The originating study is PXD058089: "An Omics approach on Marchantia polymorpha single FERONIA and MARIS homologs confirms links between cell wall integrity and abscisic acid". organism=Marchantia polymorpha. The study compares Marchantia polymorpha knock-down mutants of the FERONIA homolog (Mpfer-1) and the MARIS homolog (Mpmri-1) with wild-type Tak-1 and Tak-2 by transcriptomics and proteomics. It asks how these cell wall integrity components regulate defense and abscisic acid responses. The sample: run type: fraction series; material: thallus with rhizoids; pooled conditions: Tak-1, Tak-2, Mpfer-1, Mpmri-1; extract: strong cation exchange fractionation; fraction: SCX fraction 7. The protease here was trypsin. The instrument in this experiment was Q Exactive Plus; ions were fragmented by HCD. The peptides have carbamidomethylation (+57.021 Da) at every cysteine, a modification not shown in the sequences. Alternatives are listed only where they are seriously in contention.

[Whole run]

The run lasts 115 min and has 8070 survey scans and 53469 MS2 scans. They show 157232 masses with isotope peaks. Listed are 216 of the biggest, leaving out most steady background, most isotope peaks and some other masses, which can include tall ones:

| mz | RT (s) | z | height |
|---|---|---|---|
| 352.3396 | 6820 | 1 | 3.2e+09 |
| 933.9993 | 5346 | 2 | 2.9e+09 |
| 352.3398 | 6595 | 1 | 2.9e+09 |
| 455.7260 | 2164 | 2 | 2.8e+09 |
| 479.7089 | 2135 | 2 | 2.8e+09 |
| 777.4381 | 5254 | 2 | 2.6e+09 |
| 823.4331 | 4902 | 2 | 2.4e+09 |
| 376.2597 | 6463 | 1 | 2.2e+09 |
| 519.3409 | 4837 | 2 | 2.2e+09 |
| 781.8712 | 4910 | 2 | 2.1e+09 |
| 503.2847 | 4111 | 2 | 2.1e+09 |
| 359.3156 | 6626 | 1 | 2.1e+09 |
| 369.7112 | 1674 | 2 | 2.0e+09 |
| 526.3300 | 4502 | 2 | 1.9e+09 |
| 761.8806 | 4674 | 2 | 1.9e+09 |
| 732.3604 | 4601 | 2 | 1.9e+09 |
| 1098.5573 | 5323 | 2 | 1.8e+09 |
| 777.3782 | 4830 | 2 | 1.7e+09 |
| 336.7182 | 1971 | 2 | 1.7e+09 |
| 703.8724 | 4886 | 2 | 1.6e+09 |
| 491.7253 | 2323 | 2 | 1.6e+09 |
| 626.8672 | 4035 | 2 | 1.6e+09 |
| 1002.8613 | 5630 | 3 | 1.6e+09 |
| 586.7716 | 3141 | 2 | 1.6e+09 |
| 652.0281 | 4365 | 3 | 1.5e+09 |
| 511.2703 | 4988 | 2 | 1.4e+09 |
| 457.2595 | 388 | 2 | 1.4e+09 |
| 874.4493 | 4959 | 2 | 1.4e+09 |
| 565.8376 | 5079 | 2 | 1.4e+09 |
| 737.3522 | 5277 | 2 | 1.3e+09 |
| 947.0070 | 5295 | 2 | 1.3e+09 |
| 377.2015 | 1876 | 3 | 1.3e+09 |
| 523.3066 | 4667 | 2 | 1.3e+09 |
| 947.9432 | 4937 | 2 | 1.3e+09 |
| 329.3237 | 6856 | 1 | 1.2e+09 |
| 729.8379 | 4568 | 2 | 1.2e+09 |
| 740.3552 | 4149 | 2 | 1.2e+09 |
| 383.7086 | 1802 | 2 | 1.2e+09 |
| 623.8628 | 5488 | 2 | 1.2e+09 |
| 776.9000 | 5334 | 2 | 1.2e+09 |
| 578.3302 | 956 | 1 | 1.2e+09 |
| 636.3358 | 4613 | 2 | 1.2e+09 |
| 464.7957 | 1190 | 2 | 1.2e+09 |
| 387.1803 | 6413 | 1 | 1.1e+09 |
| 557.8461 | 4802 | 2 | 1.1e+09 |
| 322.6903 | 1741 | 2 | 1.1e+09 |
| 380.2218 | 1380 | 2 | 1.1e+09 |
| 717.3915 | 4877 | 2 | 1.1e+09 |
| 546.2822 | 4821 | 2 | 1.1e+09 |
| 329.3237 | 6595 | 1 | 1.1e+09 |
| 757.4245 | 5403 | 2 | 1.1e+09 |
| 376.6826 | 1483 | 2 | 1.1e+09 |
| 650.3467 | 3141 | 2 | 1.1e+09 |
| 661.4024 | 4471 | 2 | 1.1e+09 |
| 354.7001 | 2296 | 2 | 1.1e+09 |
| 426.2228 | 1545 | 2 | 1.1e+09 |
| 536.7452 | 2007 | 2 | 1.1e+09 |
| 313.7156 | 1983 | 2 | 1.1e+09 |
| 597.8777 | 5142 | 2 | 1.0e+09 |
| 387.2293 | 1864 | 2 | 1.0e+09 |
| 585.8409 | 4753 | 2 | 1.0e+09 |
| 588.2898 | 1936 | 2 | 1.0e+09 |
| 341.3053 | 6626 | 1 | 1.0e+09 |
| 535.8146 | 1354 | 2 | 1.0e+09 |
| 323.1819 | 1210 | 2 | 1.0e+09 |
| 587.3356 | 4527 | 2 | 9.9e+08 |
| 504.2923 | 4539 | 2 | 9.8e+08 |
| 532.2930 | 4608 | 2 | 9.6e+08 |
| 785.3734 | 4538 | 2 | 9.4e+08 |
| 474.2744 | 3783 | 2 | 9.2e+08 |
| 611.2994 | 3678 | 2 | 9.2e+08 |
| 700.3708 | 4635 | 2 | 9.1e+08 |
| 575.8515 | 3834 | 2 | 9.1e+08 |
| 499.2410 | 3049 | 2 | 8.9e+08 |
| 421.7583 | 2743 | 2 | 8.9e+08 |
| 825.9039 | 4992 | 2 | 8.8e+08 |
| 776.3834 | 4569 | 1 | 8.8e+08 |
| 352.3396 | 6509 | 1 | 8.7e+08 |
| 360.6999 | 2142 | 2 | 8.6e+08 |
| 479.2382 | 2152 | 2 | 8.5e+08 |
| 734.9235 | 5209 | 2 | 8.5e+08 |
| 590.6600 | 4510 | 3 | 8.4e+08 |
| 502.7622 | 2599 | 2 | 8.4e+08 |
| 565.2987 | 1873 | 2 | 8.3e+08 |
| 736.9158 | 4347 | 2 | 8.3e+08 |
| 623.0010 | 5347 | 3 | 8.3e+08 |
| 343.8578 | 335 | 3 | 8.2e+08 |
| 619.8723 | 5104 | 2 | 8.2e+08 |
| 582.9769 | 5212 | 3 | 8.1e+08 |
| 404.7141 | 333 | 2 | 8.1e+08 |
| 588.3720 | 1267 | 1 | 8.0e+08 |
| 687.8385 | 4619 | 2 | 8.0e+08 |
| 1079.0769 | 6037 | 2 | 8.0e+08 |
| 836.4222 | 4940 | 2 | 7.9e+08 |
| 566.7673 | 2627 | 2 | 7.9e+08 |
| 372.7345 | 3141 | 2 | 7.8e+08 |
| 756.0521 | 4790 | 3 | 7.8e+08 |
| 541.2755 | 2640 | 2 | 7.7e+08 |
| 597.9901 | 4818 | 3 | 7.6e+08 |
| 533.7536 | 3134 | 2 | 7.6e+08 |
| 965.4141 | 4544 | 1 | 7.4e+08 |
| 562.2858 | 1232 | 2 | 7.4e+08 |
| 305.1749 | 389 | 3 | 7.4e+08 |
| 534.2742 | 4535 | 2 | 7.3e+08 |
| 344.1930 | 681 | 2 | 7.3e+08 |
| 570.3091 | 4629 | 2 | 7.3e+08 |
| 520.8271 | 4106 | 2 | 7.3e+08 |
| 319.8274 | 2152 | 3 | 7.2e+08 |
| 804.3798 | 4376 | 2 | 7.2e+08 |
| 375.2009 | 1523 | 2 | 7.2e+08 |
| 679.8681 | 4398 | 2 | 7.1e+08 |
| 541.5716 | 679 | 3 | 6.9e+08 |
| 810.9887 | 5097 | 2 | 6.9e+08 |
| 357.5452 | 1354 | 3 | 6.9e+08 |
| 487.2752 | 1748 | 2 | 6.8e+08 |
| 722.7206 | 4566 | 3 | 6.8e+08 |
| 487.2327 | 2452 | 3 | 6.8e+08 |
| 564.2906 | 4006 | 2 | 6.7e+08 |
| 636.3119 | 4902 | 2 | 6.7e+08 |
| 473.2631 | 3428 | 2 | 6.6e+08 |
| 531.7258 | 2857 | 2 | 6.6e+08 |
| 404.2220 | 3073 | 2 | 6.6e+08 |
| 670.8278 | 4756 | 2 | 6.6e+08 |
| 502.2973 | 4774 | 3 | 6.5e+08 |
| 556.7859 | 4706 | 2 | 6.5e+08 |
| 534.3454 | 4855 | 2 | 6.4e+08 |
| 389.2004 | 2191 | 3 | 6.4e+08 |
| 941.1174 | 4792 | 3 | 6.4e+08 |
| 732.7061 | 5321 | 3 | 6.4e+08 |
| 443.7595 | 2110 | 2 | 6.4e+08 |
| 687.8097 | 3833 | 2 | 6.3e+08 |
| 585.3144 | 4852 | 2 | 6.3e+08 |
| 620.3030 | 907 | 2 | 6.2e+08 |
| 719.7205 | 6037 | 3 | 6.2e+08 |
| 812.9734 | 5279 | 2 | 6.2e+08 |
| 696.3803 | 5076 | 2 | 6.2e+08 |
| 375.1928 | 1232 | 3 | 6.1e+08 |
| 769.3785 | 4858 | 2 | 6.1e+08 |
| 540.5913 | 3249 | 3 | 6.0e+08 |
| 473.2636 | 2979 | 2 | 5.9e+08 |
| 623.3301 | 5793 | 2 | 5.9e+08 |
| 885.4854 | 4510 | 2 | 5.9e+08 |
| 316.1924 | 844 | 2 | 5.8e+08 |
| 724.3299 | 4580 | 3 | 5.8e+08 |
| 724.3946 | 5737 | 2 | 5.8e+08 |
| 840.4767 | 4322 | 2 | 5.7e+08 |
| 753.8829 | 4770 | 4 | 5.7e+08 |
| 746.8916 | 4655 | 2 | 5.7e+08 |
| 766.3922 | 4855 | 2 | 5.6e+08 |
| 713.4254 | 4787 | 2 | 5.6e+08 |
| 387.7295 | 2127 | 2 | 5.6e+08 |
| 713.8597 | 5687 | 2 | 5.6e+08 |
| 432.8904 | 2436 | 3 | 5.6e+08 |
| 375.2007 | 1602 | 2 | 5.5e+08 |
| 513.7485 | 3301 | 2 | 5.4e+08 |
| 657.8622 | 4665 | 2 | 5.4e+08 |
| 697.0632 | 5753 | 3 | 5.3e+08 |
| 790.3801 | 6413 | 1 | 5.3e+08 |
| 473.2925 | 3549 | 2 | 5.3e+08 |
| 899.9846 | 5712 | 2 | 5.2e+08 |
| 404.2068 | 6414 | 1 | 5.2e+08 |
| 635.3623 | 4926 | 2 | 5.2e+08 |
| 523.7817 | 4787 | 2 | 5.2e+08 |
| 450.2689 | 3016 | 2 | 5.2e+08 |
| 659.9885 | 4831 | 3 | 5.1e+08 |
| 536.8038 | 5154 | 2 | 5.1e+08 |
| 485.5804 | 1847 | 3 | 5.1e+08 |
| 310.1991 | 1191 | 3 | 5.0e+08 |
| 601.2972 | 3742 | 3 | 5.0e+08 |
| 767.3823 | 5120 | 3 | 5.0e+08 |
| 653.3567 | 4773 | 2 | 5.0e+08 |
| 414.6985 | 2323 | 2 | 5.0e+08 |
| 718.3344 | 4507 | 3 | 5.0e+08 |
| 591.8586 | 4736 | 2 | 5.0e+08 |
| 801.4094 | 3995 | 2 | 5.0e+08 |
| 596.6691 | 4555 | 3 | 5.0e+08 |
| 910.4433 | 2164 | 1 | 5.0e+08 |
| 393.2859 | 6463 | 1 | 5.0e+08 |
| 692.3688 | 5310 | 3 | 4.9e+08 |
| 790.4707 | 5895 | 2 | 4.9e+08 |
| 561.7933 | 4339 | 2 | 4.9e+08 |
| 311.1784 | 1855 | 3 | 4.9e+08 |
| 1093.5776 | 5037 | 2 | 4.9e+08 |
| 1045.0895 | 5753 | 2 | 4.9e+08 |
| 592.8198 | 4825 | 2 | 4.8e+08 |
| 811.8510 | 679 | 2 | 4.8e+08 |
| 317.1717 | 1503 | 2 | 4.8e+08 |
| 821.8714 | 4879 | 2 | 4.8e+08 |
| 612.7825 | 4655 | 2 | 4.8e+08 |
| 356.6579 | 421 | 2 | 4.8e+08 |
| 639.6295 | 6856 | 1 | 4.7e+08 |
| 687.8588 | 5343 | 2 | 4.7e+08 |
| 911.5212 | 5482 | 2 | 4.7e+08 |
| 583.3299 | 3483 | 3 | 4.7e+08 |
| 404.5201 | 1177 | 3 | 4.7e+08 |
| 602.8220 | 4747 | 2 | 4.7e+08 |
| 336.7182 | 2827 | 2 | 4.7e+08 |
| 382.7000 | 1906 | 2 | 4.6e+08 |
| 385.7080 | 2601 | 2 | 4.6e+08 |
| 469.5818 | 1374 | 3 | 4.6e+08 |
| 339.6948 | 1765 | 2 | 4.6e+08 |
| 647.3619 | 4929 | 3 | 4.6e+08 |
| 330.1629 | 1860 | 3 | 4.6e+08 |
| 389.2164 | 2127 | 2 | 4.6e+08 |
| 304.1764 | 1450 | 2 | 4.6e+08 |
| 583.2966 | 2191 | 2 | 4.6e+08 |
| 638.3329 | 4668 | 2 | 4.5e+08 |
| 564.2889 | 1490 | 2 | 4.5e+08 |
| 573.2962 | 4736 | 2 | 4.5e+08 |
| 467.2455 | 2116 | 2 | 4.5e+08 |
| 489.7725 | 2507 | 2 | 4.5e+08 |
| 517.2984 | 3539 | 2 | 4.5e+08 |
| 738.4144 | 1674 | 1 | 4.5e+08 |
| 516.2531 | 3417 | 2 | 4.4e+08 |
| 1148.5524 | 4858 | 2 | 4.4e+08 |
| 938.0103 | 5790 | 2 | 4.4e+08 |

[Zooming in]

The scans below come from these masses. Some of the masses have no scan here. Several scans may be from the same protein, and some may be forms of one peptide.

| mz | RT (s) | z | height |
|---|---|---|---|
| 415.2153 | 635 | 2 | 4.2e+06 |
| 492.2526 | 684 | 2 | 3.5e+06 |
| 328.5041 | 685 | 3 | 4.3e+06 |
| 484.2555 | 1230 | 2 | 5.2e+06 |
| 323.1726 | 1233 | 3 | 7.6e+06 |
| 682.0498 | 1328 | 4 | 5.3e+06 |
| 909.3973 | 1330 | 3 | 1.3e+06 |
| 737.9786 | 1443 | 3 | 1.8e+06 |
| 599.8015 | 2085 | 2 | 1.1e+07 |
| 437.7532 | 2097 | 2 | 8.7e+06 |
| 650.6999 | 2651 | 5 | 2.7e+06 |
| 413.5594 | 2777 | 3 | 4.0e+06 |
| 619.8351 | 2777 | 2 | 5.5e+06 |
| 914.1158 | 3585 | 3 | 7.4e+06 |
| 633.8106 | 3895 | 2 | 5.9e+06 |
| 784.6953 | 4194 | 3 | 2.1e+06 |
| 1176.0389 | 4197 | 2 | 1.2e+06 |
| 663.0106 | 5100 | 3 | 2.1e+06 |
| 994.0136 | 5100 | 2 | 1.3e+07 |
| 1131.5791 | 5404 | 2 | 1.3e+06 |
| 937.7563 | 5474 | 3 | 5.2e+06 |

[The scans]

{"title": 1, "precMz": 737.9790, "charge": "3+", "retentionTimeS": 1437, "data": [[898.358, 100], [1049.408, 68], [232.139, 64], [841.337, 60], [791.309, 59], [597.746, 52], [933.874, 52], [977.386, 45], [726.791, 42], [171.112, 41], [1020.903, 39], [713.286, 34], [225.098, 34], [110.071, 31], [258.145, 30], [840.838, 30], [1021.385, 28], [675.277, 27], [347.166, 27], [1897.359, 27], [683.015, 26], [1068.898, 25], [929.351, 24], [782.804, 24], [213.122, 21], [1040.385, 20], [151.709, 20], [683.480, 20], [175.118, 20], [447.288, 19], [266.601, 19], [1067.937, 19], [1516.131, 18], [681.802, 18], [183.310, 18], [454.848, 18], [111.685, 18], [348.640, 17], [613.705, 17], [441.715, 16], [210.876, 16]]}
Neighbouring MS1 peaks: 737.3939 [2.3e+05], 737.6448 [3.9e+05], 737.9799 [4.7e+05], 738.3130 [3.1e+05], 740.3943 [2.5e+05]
Likeliest peptide: LGSSADVEEEHQSEGHGDDGR as its M+1 isotope (secure)
Protein: Mitochondrial proton/calcium exchanger protein (Mp_5g07930, A0AAF6BG25)
Fragment ions:
175.118,y1
232.139,y2
347.166,y3
713.286,y7
597.746,y11++
726.791,y13++
791.309,y14++
840.838,y15++
898.358,y16++
933.874,y17++
977.386,y18++
1020.903,y19++
1049.408,y20++
171.112,b2
258.145,b3
348.640,y7-NH3++
782.804,y14-NH3++
110.071,imm H
841.337,y15++ 13C

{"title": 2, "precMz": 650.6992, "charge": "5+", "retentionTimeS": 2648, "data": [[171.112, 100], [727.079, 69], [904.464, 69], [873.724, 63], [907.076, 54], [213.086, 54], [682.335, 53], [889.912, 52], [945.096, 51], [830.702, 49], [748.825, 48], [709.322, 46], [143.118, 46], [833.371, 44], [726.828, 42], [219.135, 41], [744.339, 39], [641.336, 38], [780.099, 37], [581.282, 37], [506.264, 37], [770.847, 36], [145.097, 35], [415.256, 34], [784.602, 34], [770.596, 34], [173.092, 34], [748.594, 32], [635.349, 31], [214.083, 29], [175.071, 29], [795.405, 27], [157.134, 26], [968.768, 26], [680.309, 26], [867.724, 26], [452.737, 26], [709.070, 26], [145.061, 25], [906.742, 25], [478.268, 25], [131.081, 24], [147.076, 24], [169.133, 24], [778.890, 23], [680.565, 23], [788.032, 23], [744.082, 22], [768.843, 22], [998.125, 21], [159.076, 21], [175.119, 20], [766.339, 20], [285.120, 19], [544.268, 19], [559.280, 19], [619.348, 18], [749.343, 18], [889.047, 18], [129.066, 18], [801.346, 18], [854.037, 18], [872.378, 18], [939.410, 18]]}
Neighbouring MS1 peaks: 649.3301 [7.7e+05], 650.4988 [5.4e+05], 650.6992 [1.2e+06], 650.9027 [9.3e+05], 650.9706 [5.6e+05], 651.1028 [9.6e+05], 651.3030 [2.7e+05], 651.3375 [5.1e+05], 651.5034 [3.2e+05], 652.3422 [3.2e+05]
Likeliest peptide: LGSSADVEEEHQSEGHGDDGREQQKQPVSL as its M+1 isotope (probable)
Protein: Mitochondrial proton/calcium exchanger protein (Mp_5g07930, A0AAF6BG25)
Fragment ions:
219.135,y2
415.256,y4
635.349,y11++
778.890,y14++
830.702,y22+++
873.724,y23+++
906.742,y24+++
945.096,y25+++
968.768,y26+++
171.112,b2
143.118,a2
907.076,y24+++ 13C

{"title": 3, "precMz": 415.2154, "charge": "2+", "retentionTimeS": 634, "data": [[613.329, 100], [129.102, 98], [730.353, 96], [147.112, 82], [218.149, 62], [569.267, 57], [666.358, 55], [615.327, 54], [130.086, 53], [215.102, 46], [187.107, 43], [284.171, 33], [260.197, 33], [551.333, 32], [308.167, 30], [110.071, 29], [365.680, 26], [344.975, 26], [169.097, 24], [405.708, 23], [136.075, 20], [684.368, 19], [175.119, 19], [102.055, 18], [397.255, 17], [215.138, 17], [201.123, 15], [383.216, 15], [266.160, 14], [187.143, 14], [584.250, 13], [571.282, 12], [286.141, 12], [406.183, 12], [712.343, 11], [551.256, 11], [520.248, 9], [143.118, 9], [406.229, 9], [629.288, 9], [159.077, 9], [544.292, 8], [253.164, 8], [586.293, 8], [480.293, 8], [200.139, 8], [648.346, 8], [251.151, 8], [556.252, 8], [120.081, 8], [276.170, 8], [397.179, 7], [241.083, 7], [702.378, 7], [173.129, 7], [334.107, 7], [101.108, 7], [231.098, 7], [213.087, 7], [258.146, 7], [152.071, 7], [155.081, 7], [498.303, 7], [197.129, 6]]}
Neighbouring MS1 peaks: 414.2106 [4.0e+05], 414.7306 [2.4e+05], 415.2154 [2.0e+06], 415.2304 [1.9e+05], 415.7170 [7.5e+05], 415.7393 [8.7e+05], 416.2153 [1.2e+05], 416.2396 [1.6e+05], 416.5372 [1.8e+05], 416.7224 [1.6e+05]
Likeliest peptide: VDAM[Oxidation]LHK (secure)
Protein: Mitochondrial proton/calcium exchanger protein (Mp_5g07930, A0AAF6BG25)
Fragment ions:
147.112,y1
284.171,y2
397.255,y3
544.292,y4
615.327,y5
308.167,y5++
730.353,y6
365.680,y6++
215.102,b2
286.141,b3
129.102,y1-H2O
130.086,y1-NH3
266.160,y2-H2O
480.293,y4-CH4SO
551.333,y5-CH4SO
276.170,y5-CH4SO++
666.358,y6-CH4SO
712.343,y6-H2O
187.107,a2
258.146,a3
383.216,prec-CH4SO++
334.107,int(DAM[Oxidation])
101.108,imm K
110.071,imm H

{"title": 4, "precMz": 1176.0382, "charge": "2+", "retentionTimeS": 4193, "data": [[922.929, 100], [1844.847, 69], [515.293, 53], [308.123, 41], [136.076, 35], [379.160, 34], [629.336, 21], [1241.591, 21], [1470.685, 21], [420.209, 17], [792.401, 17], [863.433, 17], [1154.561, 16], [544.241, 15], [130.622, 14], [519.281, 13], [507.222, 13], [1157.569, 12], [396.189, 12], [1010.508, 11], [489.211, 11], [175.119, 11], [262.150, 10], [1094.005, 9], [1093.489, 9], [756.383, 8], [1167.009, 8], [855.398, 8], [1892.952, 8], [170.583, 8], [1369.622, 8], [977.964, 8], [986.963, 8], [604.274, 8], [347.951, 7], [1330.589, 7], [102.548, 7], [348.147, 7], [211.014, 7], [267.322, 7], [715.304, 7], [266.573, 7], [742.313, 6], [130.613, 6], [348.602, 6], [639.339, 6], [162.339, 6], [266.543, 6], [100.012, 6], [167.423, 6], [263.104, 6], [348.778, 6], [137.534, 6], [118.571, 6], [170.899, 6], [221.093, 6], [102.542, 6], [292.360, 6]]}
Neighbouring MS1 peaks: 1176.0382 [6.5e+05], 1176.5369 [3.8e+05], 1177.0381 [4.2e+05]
Likeliest peptide: SGYAQPGGYTQSGSFAYNPGVSR (secure)
Protein: RING-type domain-containing protein (Mp_6g16430, A0AAF6BSQ3)
Fragment ions:
175.119,y1
262.150,y2
515.293,y5
629.336,y6
792.401,y7
863.433,y8
1010.508,y9
1154.561,y11
1241.591,y12
1369.622,y13
1470.685,y14
1844.847,y18
922.929,y18++
986.963,y19++
308.123,b3
379.160,b4
507.222,b5
604.274,b6
977.964,y19-H2O++
489.211,b5-H2O
1167.009,prec-H2O++
221.093,int(GY)
136.076,imm Y

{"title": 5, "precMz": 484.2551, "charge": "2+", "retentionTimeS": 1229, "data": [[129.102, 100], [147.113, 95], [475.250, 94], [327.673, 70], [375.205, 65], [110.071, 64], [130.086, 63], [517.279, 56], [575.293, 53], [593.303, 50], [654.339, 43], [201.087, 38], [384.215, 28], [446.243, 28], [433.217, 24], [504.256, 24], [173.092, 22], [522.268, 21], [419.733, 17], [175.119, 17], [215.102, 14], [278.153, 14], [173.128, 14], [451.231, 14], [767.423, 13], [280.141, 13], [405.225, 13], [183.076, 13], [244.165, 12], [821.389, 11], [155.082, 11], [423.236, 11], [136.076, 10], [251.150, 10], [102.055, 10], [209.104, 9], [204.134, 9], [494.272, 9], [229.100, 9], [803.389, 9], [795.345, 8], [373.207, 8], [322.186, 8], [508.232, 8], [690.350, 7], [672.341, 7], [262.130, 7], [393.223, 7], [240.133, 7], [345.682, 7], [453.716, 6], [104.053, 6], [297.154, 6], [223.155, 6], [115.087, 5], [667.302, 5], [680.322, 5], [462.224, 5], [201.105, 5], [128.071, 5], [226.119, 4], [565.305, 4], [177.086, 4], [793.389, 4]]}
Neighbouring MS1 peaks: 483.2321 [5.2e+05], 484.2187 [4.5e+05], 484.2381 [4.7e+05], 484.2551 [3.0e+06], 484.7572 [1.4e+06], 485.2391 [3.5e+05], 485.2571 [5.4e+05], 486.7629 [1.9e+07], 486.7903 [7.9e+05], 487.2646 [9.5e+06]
Likeliest peptide: EALHAAPMK (secure)
Protein: Carboxypeptidase (AXG93_1405s1010, A0A176VPR0)
Fragment ions:
147.113,y1
278.153,y2
375.205,y3
446.243,y4
517.279,y5
654.339,y6
327.673,y6++
767.423,y7
384.215,y7++
419.733,y8++
201.087,b2
451.231,b4
226.119,b4++
522.268,b5
593.303,b6
297.154,b6++
690.350,b7
345.682,b7++
821.389,b8
129.102,y1-H2O
130.086,y1-NH3
183.076,b2-H2O
433.217,b4-H2O
504.256,b5-H2O
575.293,b6-H2O
672.341,b7-H2O
803.389,b8-H2O
102.055,a1
173.092,a2
423.236,a4
494.272,a5
565.305,a6
475.250,prec-H2O++
201.105,int(PM-CO)
209.104,int(HA)
223.155,int(LH-CO)
229.100,int(PM)
240.133,int(AAP)
251.150,int(LH)
280.141,int(HAA)
322.186,int(ALH)
393.223,int(ALHA)
104.053,imm M
110.071,imm H

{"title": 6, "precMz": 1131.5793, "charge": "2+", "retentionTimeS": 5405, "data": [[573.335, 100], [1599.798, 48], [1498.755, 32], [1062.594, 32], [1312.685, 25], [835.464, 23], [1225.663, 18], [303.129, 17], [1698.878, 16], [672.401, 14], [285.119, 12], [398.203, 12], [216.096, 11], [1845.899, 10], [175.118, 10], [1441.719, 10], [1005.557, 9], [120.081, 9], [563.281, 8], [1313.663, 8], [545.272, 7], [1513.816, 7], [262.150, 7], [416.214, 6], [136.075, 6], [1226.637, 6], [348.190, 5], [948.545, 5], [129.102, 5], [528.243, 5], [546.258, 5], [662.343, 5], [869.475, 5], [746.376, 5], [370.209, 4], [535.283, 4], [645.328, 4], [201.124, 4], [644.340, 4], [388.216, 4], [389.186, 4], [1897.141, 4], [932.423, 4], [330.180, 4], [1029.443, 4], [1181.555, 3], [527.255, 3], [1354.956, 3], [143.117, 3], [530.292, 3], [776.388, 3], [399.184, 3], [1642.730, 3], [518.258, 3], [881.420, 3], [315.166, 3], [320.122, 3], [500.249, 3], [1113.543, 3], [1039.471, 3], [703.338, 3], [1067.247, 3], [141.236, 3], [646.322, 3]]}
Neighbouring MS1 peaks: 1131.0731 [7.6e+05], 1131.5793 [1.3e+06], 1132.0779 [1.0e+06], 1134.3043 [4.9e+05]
Likeliest peptide: TNSLFVTGESYGGIYVPTLSR as its M+1 isotope (secure)
Protein: Carboxypeptidase (AXG93_1405s1010, A0A176VPR0)
Fragment ions:
175.118,y1
262.150,y2
573.335,y5
672.401,y6
835.464,y7
948.545,y8
1005.557,y9
1062.594,y10
1225.663,y11
1312.685,y12
1441.719,y13
1498.755,y14
1599.798,y15
1698.878,y16
216.096,b2
303.129,b3
416.214,b4
563.281,b5
662.343,b6
285.119,b3-H2O
398.203,b4-H2O
399.184,b4-NH3
545.272,b5-H2O
546.258,b5-NH3
644.340,b6-H2O
645.328,b6-NH3
746.376,b7-NH3
932.423,b9-NH3
1181.555,b11-H2O
388.216,a4
535.283,a5
201.124,int(SL)
315.166,int(NSL)
330.180,int(SLF-H2O)
348.190,int(SLF)
120.081,imm F
136.075,imm Y

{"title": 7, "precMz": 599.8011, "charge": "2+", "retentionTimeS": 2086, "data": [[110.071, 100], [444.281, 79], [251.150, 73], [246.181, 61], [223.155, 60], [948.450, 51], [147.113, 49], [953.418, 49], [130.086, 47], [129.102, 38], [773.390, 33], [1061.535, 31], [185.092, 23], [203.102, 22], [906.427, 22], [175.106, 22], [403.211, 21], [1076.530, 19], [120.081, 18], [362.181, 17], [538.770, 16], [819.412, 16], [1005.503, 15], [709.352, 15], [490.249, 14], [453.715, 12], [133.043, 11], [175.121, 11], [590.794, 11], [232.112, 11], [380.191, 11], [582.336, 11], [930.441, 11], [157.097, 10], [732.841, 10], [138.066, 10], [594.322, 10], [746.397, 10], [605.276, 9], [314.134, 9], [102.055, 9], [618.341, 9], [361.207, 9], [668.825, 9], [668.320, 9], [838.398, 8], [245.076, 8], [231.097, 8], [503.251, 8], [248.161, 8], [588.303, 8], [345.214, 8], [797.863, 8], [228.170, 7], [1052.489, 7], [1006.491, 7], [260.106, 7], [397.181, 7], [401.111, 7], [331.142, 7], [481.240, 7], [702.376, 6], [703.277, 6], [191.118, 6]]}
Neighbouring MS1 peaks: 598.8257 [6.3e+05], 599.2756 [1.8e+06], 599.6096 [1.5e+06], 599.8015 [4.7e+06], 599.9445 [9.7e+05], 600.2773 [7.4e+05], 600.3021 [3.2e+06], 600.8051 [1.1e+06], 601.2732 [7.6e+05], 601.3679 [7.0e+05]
Likeliest peptide: HLETIDEDVK (secure)
Protein: Carboxypeptidase (AXG93_1405s1010, A0A176VPR0)
Fragment ions:
147.113,y1
246.181,y2
361.207,y3
490.249,y4
605.276,y5
819.412,y7
948.450,y8
1061.535,y9
251.150,b2
380.191,b3
481.240,b4
594.322,b5
709.352,b6
838.398,b7
953.418,b8
1052.489,b9
129.102,y1-H2O
130.086,y1-NH3
228.170,y2-H2O
930.441,y8-H2O
362.181,b3-H2O
223.155,a2
590.794,prec-H2O++
203.102,int(ET-CO)
231.097,int(ET)
245.076,int(DE)
102.055,imm E
110.071,imm H

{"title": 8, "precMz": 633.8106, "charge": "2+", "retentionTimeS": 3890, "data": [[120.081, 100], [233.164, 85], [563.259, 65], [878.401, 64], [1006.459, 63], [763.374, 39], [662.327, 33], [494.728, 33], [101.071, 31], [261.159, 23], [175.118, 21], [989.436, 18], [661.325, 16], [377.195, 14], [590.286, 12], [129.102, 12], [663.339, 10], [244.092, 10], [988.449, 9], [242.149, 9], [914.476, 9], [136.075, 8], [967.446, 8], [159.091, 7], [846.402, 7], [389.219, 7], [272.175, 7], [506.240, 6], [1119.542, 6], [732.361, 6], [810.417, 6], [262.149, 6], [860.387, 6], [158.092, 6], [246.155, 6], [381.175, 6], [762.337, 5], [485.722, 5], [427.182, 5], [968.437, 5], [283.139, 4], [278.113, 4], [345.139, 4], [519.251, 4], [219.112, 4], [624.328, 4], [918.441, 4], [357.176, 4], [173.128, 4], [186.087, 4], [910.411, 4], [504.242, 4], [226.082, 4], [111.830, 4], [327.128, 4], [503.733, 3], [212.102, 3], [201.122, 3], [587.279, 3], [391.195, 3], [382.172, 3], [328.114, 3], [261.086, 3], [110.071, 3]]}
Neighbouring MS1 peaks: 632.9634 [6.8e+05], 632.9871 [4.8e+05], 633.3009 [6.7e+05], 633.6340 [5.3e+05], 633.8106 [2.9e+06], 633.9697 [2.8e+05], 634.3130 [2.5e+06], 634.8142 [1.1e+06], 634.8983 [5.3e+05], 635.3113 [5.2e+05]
Likeliest peptide: FLQDTVGEMAR (secure)
Protein: Mitochondrial proton/calcium exchanger protein (Mp_5g07930, A0AAF6BG25)
Fragment ions:
175.118,y1
246.155,y2
377.195,y3
506.240,y4
563.259,y5
662.327,y6
763.374,y7
878.401,y8
1006.459,y9
503.733,y9++
1119.542,y10
261.159,b2
389.219,b3
504.242,b4
158.092,y1-NH3
860.387,y8-H2O
988.449,y9-H2O
989.436,y9-NH3
494.728,y9-H2O++
587.279,b5-H2O
233.164,a2
173.128,int(TV-CO)
201.122,int(TV)
242.149,int(LQ)
244.092,int(QD)
327.128,int(QDT-H2O)
345.139,int(QDT)
357.176,int(LQD)
101.071,imm Q
120.081,imm F

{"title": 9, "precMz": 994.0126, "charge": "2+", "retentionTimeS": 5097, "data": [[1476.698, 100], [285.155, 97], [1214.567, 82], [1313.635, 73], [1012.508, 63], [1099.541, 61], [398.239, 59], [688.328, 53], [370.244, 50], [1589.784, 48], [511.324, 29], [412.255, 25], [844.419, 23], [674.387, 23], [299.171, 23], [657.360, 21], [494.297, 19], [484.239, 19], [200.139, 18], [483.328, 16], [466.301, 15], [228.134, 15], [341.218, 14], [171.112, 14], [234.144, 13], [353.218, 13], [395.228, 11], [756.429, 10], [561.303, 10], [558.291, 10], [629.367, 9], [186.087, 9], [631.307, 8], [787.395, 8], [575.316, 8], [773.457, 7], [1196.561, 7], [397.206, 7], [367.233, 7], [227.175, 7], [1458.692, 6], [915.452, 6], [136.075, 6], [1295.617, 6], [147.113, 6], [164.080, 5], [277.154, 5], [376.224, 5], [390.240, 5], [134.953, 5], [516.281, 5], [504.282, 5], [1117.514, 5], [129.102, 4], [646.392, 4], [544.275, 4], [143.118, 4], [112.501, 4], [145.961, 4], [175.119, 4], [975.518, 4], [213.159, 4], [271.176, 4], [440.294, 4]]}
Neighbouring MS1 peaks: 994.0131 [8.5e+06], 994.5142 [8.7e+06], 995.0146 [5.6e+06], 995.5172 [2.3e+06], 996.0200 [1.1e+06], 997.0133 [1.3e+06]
Likeliest peptide: VANILYVDSPAGVGFSYSK (secure)
Protein: Carboxypeptidase (AXG93_1405s1010, A0A176VPR0)
Fragment ions:
147.113,y1
234.144,y2
397.206,y3
484.239,y4
631.307,y5
688.328,y6
787.395,y7
844.419,y8
915.452,y9
1012.508,y10
1099.541,y11
1214.567,y12
1313.635,y13
1476.698,y14
1589.784,y15
171.112,b2
285.155,b3
398.239,b4
511.324,b5
674.387,b6
773.457,b7
975.518,b9
129.102,y1-H2O
1196.561,y12-H2O
1295.617,y13-H2O
1458.692,y14-H2O
494.297,b5-NH3
657.360,b6-NH3
756.429,b7-NH3
143.118,a2
370.244,a4
483.328,a5
646.392,a6
186.087,int(AN)
200.139,int(NI-CO)
227.175,int(IL)
228.134,int(NI)
277.154,int(LY)
299.171,int(ANI)
341.218,int(NIL)
376.224,int(LYV)
390.240,int(ILY)
412.255,int(ANIL)
504.282,int(NILY)
136.075,imm Y

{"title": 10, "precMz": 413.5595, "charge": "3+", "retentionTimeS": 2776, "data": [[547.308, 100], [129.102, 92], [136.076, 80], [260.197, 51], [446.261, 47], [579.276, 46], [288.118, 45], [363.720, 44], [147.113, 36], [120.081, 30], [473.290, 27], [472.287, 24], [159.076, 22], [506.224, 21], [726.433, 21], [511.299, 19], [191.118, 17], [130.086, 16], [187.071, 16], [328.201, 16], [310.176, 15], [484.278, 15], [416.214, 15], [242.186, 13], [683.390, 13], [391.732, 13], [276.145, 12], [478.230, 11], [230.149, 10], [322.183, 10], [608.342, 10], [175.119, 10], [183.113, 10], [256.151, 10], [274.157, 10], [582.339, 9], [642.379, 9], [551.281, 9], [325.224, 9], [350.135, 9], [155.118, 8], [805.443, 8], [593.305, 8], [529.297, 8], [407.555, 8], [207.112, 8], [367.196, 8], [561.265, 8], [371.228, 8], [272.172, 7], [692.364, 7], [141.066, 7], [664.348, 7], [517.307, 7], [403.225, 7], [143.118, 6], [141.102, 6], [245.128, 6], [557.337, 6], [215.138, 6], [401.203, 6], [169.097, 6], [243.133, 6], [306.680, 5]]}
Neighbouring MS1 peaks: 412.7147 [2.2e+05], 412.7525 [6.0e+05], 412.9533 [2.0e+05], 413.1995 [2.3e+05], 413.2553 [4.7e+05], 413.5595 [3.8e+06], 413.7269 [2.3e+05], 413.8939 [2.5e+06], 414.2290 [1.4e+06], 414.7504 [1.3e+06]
Likeliest peptide: TKADYLTGELK (secure)
Protein: Carboxypeptidase (AXG93_1405s1010, A0A176VPR0)
Fragment ions:
147.113,y1
260.197,y2
446.261,y4
547.308,y5
274.157,y5++
230.149,b2
416.214,b4
579.276,b5
692.364,b6
129.102,y1-H2O
130.086,y1-NH3
242.186,y2-H2O
371.228,y3-H2O
529.297,y5-H2O
642.379,y6-H2O
322.183,y6-NH3++
805.443,y7-H2O
403.225,y7-H2O++
561.265,b5-H2O
551.281,a5
407.555,prec-H2O+++
141.066,int(TG-H2O)
159.076,int(TG)
187.071,int(AD)
215.138,int(LT)
243.133,int(EL)
288.118,int(TGE)
350.135,int(ADY)
401.203,int(LTGE)
478.230,int(KADY)
136.076,imm Y

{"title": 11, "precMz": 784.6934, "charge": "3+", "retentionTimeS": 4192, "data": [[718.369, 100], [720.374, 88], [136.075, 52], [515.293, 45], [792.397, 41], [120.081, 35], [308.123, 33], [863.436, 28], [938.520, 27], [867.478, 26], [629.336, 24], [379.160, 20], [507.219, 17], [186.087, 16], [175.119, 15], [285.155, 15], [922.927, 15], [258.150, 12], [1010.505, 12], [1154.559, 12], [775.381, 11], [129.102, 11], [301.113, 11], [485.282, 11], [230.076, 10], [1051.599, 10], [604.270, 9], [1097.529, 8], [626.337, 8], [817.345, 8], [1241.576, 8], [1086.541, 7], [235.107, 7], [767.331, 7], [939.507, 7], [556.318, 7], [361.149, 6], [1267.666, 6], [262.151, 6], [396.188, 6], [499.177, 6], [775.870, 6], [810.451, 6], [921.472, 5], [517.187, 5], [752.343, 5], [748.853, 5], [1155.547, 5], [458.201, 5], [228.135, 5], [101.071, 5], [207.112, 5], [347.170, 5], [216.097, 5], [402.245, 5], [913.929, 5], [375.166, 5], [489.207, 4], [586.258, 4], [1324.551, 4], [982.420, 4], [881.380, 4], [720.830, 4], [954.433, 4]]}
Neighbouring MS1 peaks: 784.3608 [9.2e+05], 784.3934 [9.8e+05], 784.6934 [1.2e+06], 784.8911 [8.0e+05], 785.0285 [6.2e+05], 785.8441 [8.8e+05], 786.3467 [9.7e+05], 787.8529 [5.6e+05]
Likeliest peptide: SGYAQPGGYTQSGSFAYNPGVSR as its M+1 isotope (secure)
Protein: RING-type domain-containing protein (Mp_6g16430, A0AAF6BSQ3)
Fragment ions:
175.119,y1
262.151,y2
515.293,y5
258.150,y5++
629.336,y6
792.397,y7
863.436,y8
1010.505,y9
1097.529,y10
1154.559,y11
1241.576,y12
922.927,y18++
308.123,b3
379.160,b4
507.219,b5
604.270,b6
881.380,b9
982.420,b10
775.381,y7-NH3
913.929,y18-H2O++
361.149,b4-H2O
489.207,b5-H2O
586.258,b6-H2O
1324.551,b14-NH3
954.433,a10
207.112,int(YA-CO)
216.097,int(QS)
235.107,int(YA)
375.166,int(YNP)
101.071,imm Q
120.081,imm F
136.075,imm Y

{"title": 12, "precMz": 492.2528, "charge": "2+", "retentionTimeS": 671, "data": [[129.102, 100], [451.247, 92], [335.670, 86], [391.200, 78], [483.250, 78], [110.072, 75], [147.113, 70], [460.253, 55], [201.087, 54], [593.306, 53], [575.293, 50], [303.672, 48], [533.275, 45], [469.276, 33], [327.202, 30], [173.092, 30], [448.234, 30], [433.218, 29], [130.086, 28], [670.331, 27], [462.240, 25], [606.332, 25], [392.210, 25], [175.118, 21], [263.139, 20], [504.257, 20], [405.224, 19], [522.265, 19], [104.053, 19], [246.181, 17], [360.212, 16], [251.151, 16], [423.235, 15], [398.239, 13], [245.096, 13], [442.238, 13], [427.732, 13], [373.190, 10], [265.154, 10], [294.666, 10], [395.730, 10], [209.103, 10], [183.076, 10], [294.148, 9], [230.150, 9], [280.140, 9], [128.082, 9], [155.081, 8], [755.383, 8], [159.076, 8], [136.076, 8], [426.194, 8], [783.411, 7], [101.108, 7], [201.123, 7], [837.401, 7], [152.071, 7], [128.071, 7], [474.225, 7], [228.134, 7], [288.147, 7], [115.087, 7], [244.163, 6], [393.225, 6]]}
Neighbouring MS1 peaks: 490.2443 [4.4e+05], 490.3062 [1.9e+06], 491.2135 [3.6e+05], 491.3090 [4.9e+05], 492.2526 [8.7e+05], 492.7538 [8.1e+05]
Compared with scan 5, this peptide measures about 16.00 Da heavier. Shared peaks include scan 5's b2, b5, b6 and y1. Shifted by that mass: scan 5's b8 to 837.401, y2 to 294.148, y3 to 391.200, y4 to 462.240, y5 to 533.275.
Likeliest peptide: EALHAAPM[Oxidation]K (secure)
Protein: Carboxypeptidase (AXG93_1405s1010, A0A176VPR0)
Fragment ions:
147.113,y1
294.148,y2
391.200,y3
462.240,y4
533.275,y5
670.331,y6
335.670,y6++
783.411,y7
392.210,y7++
427.732,y8++
201.087,b2
522.265,b5
593.306,b6
837.401,b8
129.102,y1-H2O
130.086,y1-NH3
230.150,y2-CH4SO
327.202,y3-CH4SO
373.190,y3-H2O
398.239,y4-CH4SO
469.276,y5-CH4SO
606.332,y6-CH4SO
303.672,y6-CH4SO++
360.212,y7-CH4SO++
395.730,y8-CH4SO++
183.076,b2-H2O
433.218,b4-H2O
504.257,b5-H2O
575.293,b6-H2O
288.147,b6-H2O++
173.092,a2
460.253,prec-CH4SO++
483.250,prec-H2O++
209.103,int(HA)
245.096,int(PM[Oxidation])
251.151,int(LH)
280.140,int(HAA)
393.225,int(ALHA)
101.108,imm K
104.053,imm M
110.072,imm H

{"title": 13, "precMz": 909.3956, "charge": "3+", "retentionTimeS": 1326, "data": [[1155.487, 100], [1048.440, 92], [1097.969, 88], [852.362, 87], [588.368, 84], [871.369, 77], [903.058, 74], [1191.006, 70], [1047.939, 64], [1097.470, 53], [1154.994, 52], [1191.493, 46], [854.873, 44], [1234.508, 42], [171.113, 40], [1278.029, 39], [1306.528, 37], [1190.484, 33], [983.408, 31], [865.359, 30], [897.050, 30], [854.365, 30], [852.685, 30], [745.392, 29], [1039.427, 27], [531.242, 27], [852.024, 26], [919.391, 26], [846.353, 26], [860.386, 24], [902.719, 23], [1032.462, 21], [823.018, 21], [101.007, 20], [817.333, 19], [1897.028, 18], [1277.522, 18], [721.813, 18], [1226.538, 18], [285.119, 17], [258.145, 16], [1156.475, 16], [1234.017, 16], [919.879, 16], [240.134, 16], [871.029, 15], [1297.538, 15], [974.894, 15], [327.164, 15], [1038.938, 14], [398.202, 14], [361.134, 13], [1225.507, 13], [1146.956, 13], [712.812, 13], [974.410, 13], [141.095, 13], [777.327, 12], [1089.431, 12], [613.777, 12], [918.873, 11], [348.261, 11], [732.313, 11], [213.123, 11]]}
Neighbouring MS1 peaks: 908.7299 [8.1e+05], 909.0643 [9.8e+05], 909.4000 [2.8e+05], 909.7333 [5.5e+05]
Likeliest peptide: LGSSADVEEEHQSEGHGDDGREQQK as its M+2 isotope (probable) / LGSSADVEEEHQ[Deamidated]SEGHGDDGREQQK as its M+1 isotope (outside chance)
A deamidated peptide is hard to tell from a heavier isotope of the unmodified one.
Protein: Mitochondrial proton/calcium exchanger protein (Mp_5g07930, A0AAF6BG25)
Fragment ions, taking the likeliest candidate:
745.392,y6
1032.462,y9
1226.538,y11
613.777,y11++
721.813,y13++
854.365,y15++
983.408,y17++
1047.939,y18++
1097.470,y19++
1154.994,y20++
1190.484,y21++
1234.017,y22++
823.018,y22+++
1277.522,y23++
852.024,y23+++
871.029,y24+++
171.113,b2
258.145,b3
531.242,b6
1225.507,b23++
712.812,y13-H2O++
777.327,y14-NH3++
974.410,y17-H2O++
974.894,y17-NH3++
1038.938,y18-H2O++
1039.427,y18-NH3++
1297.538,y24-NH3++
240.134,b3-H2O
327.164,b4-H2O
398.202,b5-H2O
902.719,prec-H2O+++
903.058,prec-NH3+++
361.134,int(SSAD)
852.362,y23+++ 13C
854.873,y15++ 13C
871.369,y24+++ 13C
1048.440,y18++ 13C
1097.969,y19++ 13C
1155.487,y20++ 13C
1234.508,y22++ 13C
1278.029,y23++ 13C

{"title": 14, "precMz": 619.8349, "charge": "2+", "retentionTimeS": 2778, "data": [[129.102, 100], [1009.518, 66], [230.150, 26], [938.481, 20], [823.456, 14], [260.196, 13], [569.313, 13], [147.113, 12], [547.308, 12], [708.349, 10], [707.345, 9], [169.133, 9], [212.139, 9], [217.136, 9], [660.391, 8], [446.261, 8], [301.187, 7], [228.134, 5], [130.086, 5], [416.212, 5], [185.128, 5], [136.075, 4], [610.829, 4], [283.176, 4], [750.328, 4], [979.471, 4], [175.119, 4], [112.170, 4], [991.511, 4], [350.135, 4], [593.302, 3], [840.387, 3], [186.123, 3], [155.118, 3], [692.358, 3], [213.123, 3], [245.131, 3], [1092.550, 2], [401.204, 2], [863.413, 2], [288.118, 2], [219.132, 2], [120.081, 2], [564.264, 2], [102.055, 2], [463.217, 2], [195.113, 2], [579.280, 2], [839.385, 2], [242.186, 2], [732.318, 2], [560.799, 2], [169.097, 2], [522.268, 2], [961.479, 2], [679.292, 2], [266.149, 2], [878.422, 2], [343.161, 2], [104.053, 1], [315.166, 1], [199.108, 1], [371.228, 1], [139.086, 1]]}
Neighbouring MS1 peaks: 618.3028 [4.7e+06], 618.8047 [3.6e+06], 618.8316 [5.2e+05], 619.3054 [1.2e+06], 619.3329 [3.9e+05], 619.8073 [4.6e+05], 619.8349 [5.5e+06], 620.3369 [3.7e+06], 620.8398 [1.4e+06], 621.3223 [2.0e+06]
The same neutral mass as scan 10, in a different charge state and at about the same time. Shared peaks include scan 10's b2, b4, b5, b6, y1, y2, y4 and y5.
Likeliest peptide: TKADYLTGELK (secure)
Protein: Carboxypeptidase (AXG93_1405s1010, A0A176VPR0)
Fragment ions:
147.113,y1
260.196,y2
446.261,y4
547.308,y5
660.391,y6
823.456,y7
938.481,y8
1009.518,y9
569.313,y10++
230.150,b2
301.187,b3
416.212,b4
579.280,b5
692.358,b6
979.471,b9
1092.550,b10
129.102,y1-H2O
130.086,y1-NH3
242.186,y2-H2O
371.228,y3-H2O
991.511,y9-H2O
560.799,y10-NH3++
212.139,b2-H2O
213.123,b2-NH3
283.176,b3-H2O
610.829,prec-H2O++
288.118,int(TGE)
315.166,int(KAD)
350.135,int(ADY)
401.204,int(LTGE)
463.217,int(ADYL)
102.055,imm E
136.075,imm Y

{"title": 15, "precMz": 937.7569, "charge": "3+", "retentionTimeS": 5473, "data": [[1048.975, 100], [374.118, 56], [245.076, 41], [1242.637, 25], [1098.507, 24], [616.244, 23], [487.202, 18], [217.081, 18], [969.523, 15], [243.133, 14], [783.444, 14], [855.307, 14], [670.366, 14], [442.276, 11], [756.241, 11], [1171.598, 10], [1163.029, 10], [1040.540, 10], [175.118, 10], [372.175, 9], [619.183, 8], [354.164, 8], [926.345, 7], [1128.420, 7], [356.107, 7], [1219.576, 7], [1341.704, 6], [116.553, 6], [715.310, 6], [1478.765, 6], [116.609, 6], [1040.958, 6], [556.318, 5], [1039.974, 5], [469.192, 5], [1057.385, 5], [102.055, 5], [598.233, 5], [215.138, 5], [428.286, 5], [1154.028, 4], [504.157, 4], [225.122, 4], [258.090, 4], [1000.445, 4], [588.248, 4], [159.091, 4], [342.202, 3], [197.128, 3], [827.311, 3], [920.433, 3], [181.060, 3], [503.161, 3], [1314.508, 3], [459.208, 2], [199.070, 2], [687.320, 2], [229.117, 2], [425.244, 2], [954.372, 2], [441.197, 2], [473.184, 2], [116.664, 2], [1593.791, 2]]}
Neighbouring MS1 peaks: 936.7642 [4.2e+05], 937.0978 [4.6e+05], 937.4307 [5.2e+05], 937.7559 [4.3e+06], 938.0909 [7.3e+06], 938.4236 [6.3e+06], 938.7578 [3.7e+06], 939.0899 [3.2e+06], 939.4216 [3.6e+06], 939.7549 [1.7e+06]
Likeliest peptide: DEELEVPCMDDHVAMAWLNNPAVR (secure)
Protein: Carboxypeptidase (AXG93_1405s1010, A0A176VPR0)
Fragment ions:
175.118,y1
442.276,y4
556.318,y5
670.366,y6
783.444,y7
969.523,y8
1171.598,y10
1242.637,y11
1341.704,y12
1478.765,y13
1593.791,y14
920.433,y16++
1000.445,y17++
1048.975,y18++
1098.507,y19++
1163.029,y20++
1219.576,y21++
245.076,b2
374.118,b3
487.202,b4
616.244,b5
715.310,b6
1039.974,y18-H2O++
1154.028,y20-H2O++
356.107,b3-H2O
469.192,b4-H2O
598.233,b5-H2O
217.081,a2
459.208,a4
588.248,a5
687.320,a6
197.128,int(VP)
215.138,int(EL-CO)
225.122,int(EL-H2O)
229.117,int(EV)
243.133,int(EL)
258.090,int(PC)
342.202,int(LEV)
354.164,int(EEL-H2O)
372.175,int(EEL)
504.157,int(PCMD)
619.183,int(PCMDD)
756.241,int(PCMDDH)
102.055,imm E
159.091,imm W

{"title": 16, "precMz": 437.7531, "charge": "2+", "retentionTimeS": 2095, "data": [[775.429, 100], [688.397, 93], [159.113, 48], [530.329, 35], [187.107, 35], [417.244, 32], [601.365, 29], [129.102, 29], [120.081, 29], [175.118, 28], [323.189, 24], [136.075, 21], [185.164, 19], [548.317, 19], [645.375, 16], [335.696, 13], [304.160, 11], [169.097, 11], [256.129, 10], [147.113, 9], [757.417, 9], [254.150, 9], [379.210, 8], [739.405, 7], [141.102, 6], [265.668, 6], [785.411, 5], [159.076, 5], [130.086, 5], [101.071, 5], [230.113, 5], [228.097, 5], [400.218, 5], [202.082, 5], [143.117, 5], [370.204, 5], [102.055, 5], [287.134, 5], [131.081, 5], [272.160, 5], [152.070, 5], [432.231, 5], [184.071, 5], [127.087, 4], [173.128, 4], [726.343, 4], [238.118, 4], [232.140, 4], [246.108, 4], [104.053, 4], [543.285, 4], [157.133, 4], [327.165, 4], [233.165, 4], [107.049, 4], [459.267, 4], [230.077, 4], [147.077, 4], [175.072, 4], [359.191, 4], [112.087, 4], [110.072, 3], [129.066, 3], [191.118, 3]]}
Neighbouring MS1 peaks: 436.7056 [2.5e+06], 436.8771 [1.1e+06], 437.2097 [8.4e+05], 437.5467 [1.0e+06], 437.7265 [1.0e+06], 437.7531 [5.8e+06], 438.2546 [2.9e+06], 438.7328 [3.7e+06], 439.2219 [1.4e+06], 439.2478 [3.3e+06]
Likeliest peptide: VSSALIER (secure)
Protein: Mitochondrial proton/calcium exchanger protein (Mp_5g07930, A0AAF6BG25)
Fragment ions:
175.118,y1
304.160,y2
417.244,y3
530.329,y4
265.668,y4++
601.365,y5
688.397,y6
775.429,y7
187.107,b2
287.134,y2-NH3
400.218,y3-NH3
335.696,y6-H2O++
757.417,y7-H2O
379.210,y7-H2O++
169.097,b2-H2O
256.129,b3-H2O
327.165,b4-H2O
159.113,a2
131.081,int(SA-CO)
147.077,int(SS-CO)
159.076,int(SA)
175.072,int(SS)
228.097,int(SSA-H2O)
246.108,int(SSA)
254.150,int(SAL-H2O)
272.160,int(SAL)
359.191,int(SSAL)
102.055,imm E
112.087,imm R-NH3

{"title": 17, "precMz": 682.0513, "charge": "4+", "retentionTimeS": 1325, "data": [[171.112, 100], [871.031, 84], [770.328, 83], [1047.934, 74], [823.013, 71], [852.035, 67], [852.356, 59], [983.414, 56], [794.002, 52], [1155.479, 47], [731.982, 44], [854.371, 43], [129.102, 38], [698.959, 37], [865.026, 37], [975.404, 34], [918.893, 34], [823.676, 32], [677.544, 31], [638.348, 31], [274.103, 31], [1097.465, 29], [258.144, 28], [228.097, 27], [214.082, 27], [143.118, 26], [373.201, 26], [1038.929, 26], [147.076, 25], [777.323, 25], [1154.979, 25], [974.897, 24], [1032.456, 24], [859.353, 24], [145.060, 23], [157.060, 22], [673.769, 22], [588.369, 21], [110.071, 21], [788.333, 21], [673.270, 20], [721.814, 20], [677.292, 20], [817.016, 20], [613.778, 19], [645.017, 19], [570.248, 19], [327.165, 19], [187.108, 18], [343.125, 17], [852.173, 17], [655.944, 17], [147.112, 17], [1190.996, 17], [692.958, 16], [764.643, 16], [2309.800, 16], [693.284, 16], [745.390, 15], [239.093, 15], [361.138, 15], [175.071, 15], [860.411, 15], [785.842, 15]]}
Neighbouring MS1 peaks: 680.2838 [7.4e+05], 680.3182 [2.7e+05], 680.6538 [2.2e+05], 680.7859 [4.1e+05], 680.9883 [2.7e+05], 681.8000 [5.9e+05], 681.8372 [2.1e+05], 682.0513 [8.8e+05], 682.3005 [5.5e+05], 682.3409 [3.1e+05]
Likeliest peptide: LGSSADVEEEHQSEGHGDDGREQQK as its M+1 isotope (secure)
Protein: Mitochondrial proton/calcium exchanger protein (Mp_5g07930, A0AAF6BG25)
Fragment ions:
147.112,y1
745.390,y6
373.201,y6++
860.411,y7
613.778,y11++
721.814,y13++
785.842,y14++
854.371,y15++
918.893,y16++
983.414,y17++
655.944,y17+++
1047.934,y18++
698.959,y18+++
1097.465,y19++
731.982,y19+++
1154.979,y20++
770.328,y20+++
794.002,y21+++
823.013,y22+++
871.031,y24+++
171.112,b2
258.144,b3
129.102,y1-H2O
777.323,y14-NH3++
974.897,y17-NH3++
1038.929,y18-H2O++
327.165,b4-H2O
143.118,a2
677.292,prec-H2O++++
677.544,prec-NH3++++
145.060,int(GS)
147.076,int(SS-CO)
157.060,int(SS-H2O)
175.071,int(SS)
274.103,int(SAD)
110.071,imm H
975.404,y17-NH3++ 13C
1155.479,y20++ 13C

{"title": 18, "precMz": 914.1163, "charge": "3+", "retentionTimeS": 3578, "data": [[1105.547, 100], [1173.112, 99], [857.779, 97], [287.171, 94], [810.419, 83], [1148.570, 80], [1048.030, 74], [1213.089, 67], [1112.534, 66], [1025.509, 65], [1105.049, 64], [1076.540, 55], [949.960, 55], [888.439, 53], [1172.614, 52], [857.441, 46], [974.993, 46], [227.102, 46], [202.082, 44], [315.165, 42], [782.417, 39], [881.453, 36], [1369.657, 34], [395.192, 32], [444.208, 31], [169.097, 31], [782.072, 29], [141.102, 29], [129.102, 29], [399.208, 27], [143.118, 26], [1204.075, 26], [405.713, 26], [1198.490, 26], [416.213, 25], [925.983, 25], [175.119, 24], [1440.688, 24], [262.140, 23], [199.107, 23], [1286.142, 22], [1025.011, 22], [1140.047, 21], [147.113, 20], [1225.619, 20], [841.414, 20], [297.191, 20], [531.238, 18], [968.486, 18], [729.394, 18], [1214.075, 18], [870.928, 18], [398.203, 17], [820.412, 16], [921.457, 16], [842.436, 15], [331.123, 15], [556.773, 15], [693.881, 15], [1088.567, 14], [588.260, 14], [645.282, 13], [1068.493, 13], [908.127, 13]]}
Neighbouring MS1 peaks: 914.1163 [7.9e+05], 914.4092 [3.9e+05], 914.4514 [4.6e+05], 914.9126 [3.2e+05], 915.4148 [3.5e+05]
Likeliest peptide: unassigned

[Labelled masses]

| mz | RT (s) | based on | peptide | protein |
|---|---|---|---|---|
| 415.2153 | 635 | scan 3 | VDAM[Oxidation]LHK | Mitochondrial proton/calcium exchanger protein (A0AAF6BG25) |
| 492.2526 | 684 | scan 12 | EALHAAPM[Oxidation]K | Carboxypeptidase (A0A176VPR0) |
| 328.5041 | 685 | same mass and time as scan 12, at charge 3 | EALHAAPM[Oxidation]K | Carboxypeptidase (A0A176VPR0) |
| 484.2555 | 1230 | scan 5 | EALHAAPMK | Carboxypeptidase (A0A176VPR0) |
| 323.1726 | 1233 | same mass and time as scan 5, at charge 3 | EALHAAPMK | Carboxypeptidase (A0A176VPR0) |
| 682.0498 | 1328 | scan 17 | LGSSADVEEEHQSEGHGDDGREQQK as its M+1 isotope | Mitochondrial proton/calcium exchanger protein (A0AAF6BG25) |
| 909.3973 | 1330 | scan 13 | LGSSADVEEEHQSEGHGDDGREQQK as its M+2 isotope | Mitochondrial proton/calcium exchanger protein (A0AAF6BG25) |
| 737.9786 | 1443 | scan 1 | LGSSADVEEEHQSEGHGDDGR as its M+1 isotope | Mitochondrial proton/calcium exchanger protein (A0AAF6BG25) |
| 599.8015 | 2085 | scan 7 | HLETIDEDVK | Carboxypeptidase (A0A176VPR0) |
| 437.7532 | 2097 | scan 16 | VSSALIER | Mitochondrial proton/calcium exchanger protein (A0AAF6BG25) |
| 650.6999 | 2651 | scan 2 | LGSSADVEEEHQSEGHGDDGREQQKQPVSL as its M+1 isotope | Mitochondrial proton/calcium exchanger protein (A0AAF6BG25) |
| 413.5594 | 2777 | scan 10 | TKADYLTGELK | Carboxypeptidase (A0A176VPR0) |
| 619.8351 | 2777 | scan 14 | TKADYLTGELK | Carboxypeptidase (A0A176VPR0) |
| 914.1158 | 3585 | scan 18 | unlabelled | - |
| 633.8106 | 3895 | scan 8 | FLQDTVGEMAR | Mitochondrial proton/calcium exchanger protein (A0AAF6BG25) |
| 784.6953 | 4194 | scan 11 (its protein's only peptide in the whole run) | SGYAQPGGYTQSGSFAYNPGVSR as its M+1 isotope | RING-type domain-containing protein (A0AAF6BSQ3) (rests on one peptide) |
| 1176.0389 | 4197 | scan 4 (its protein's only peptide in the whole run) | SGYAQPGGYTQSGSFAYNPGVSR | RING-type domain-containing protein (A0AAF6BSQ3) (rests on one peptide) |
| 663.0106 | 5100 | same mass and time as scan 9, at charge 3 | VANILYVDSPAGVGFSYSK | Carboxypeptidase (A0A176VPR0) |
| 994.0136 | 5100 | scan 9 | VANILYVDSPAGVGFSYSK | Carboxypeptidase (A0A176VPR0) |
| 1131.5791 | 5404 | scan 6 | TNSLFVTGESYGGIYVPTLSR as its M+1 isotope | Carboxypeptidase (A0A176VPR0) |
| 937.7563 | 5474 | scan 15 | DEELEVPCMDDHVAMAWLNNPAVR | Carboxypeptidase (A0A176VPR0) |

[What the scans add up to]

- Scans 1, 2, 3, 8, 13, 16 and 17: 6 peptides of Mitochondrial proton/calcium exchanger protein (Mp_5g07930, A0AAF6BG25). These scans cover residues 339-349, 692-706 and 777-806 of its 806 residues.
- Scans 5, 6, 7, 9, 10, 12, 14 and 15: 6 peptides of Carboxypeptidase (AXG93_1405s1010, A0A176VPR0). These scans cover residues 178-207, 228-248, 320-329 and 400-432 of its 551 residues.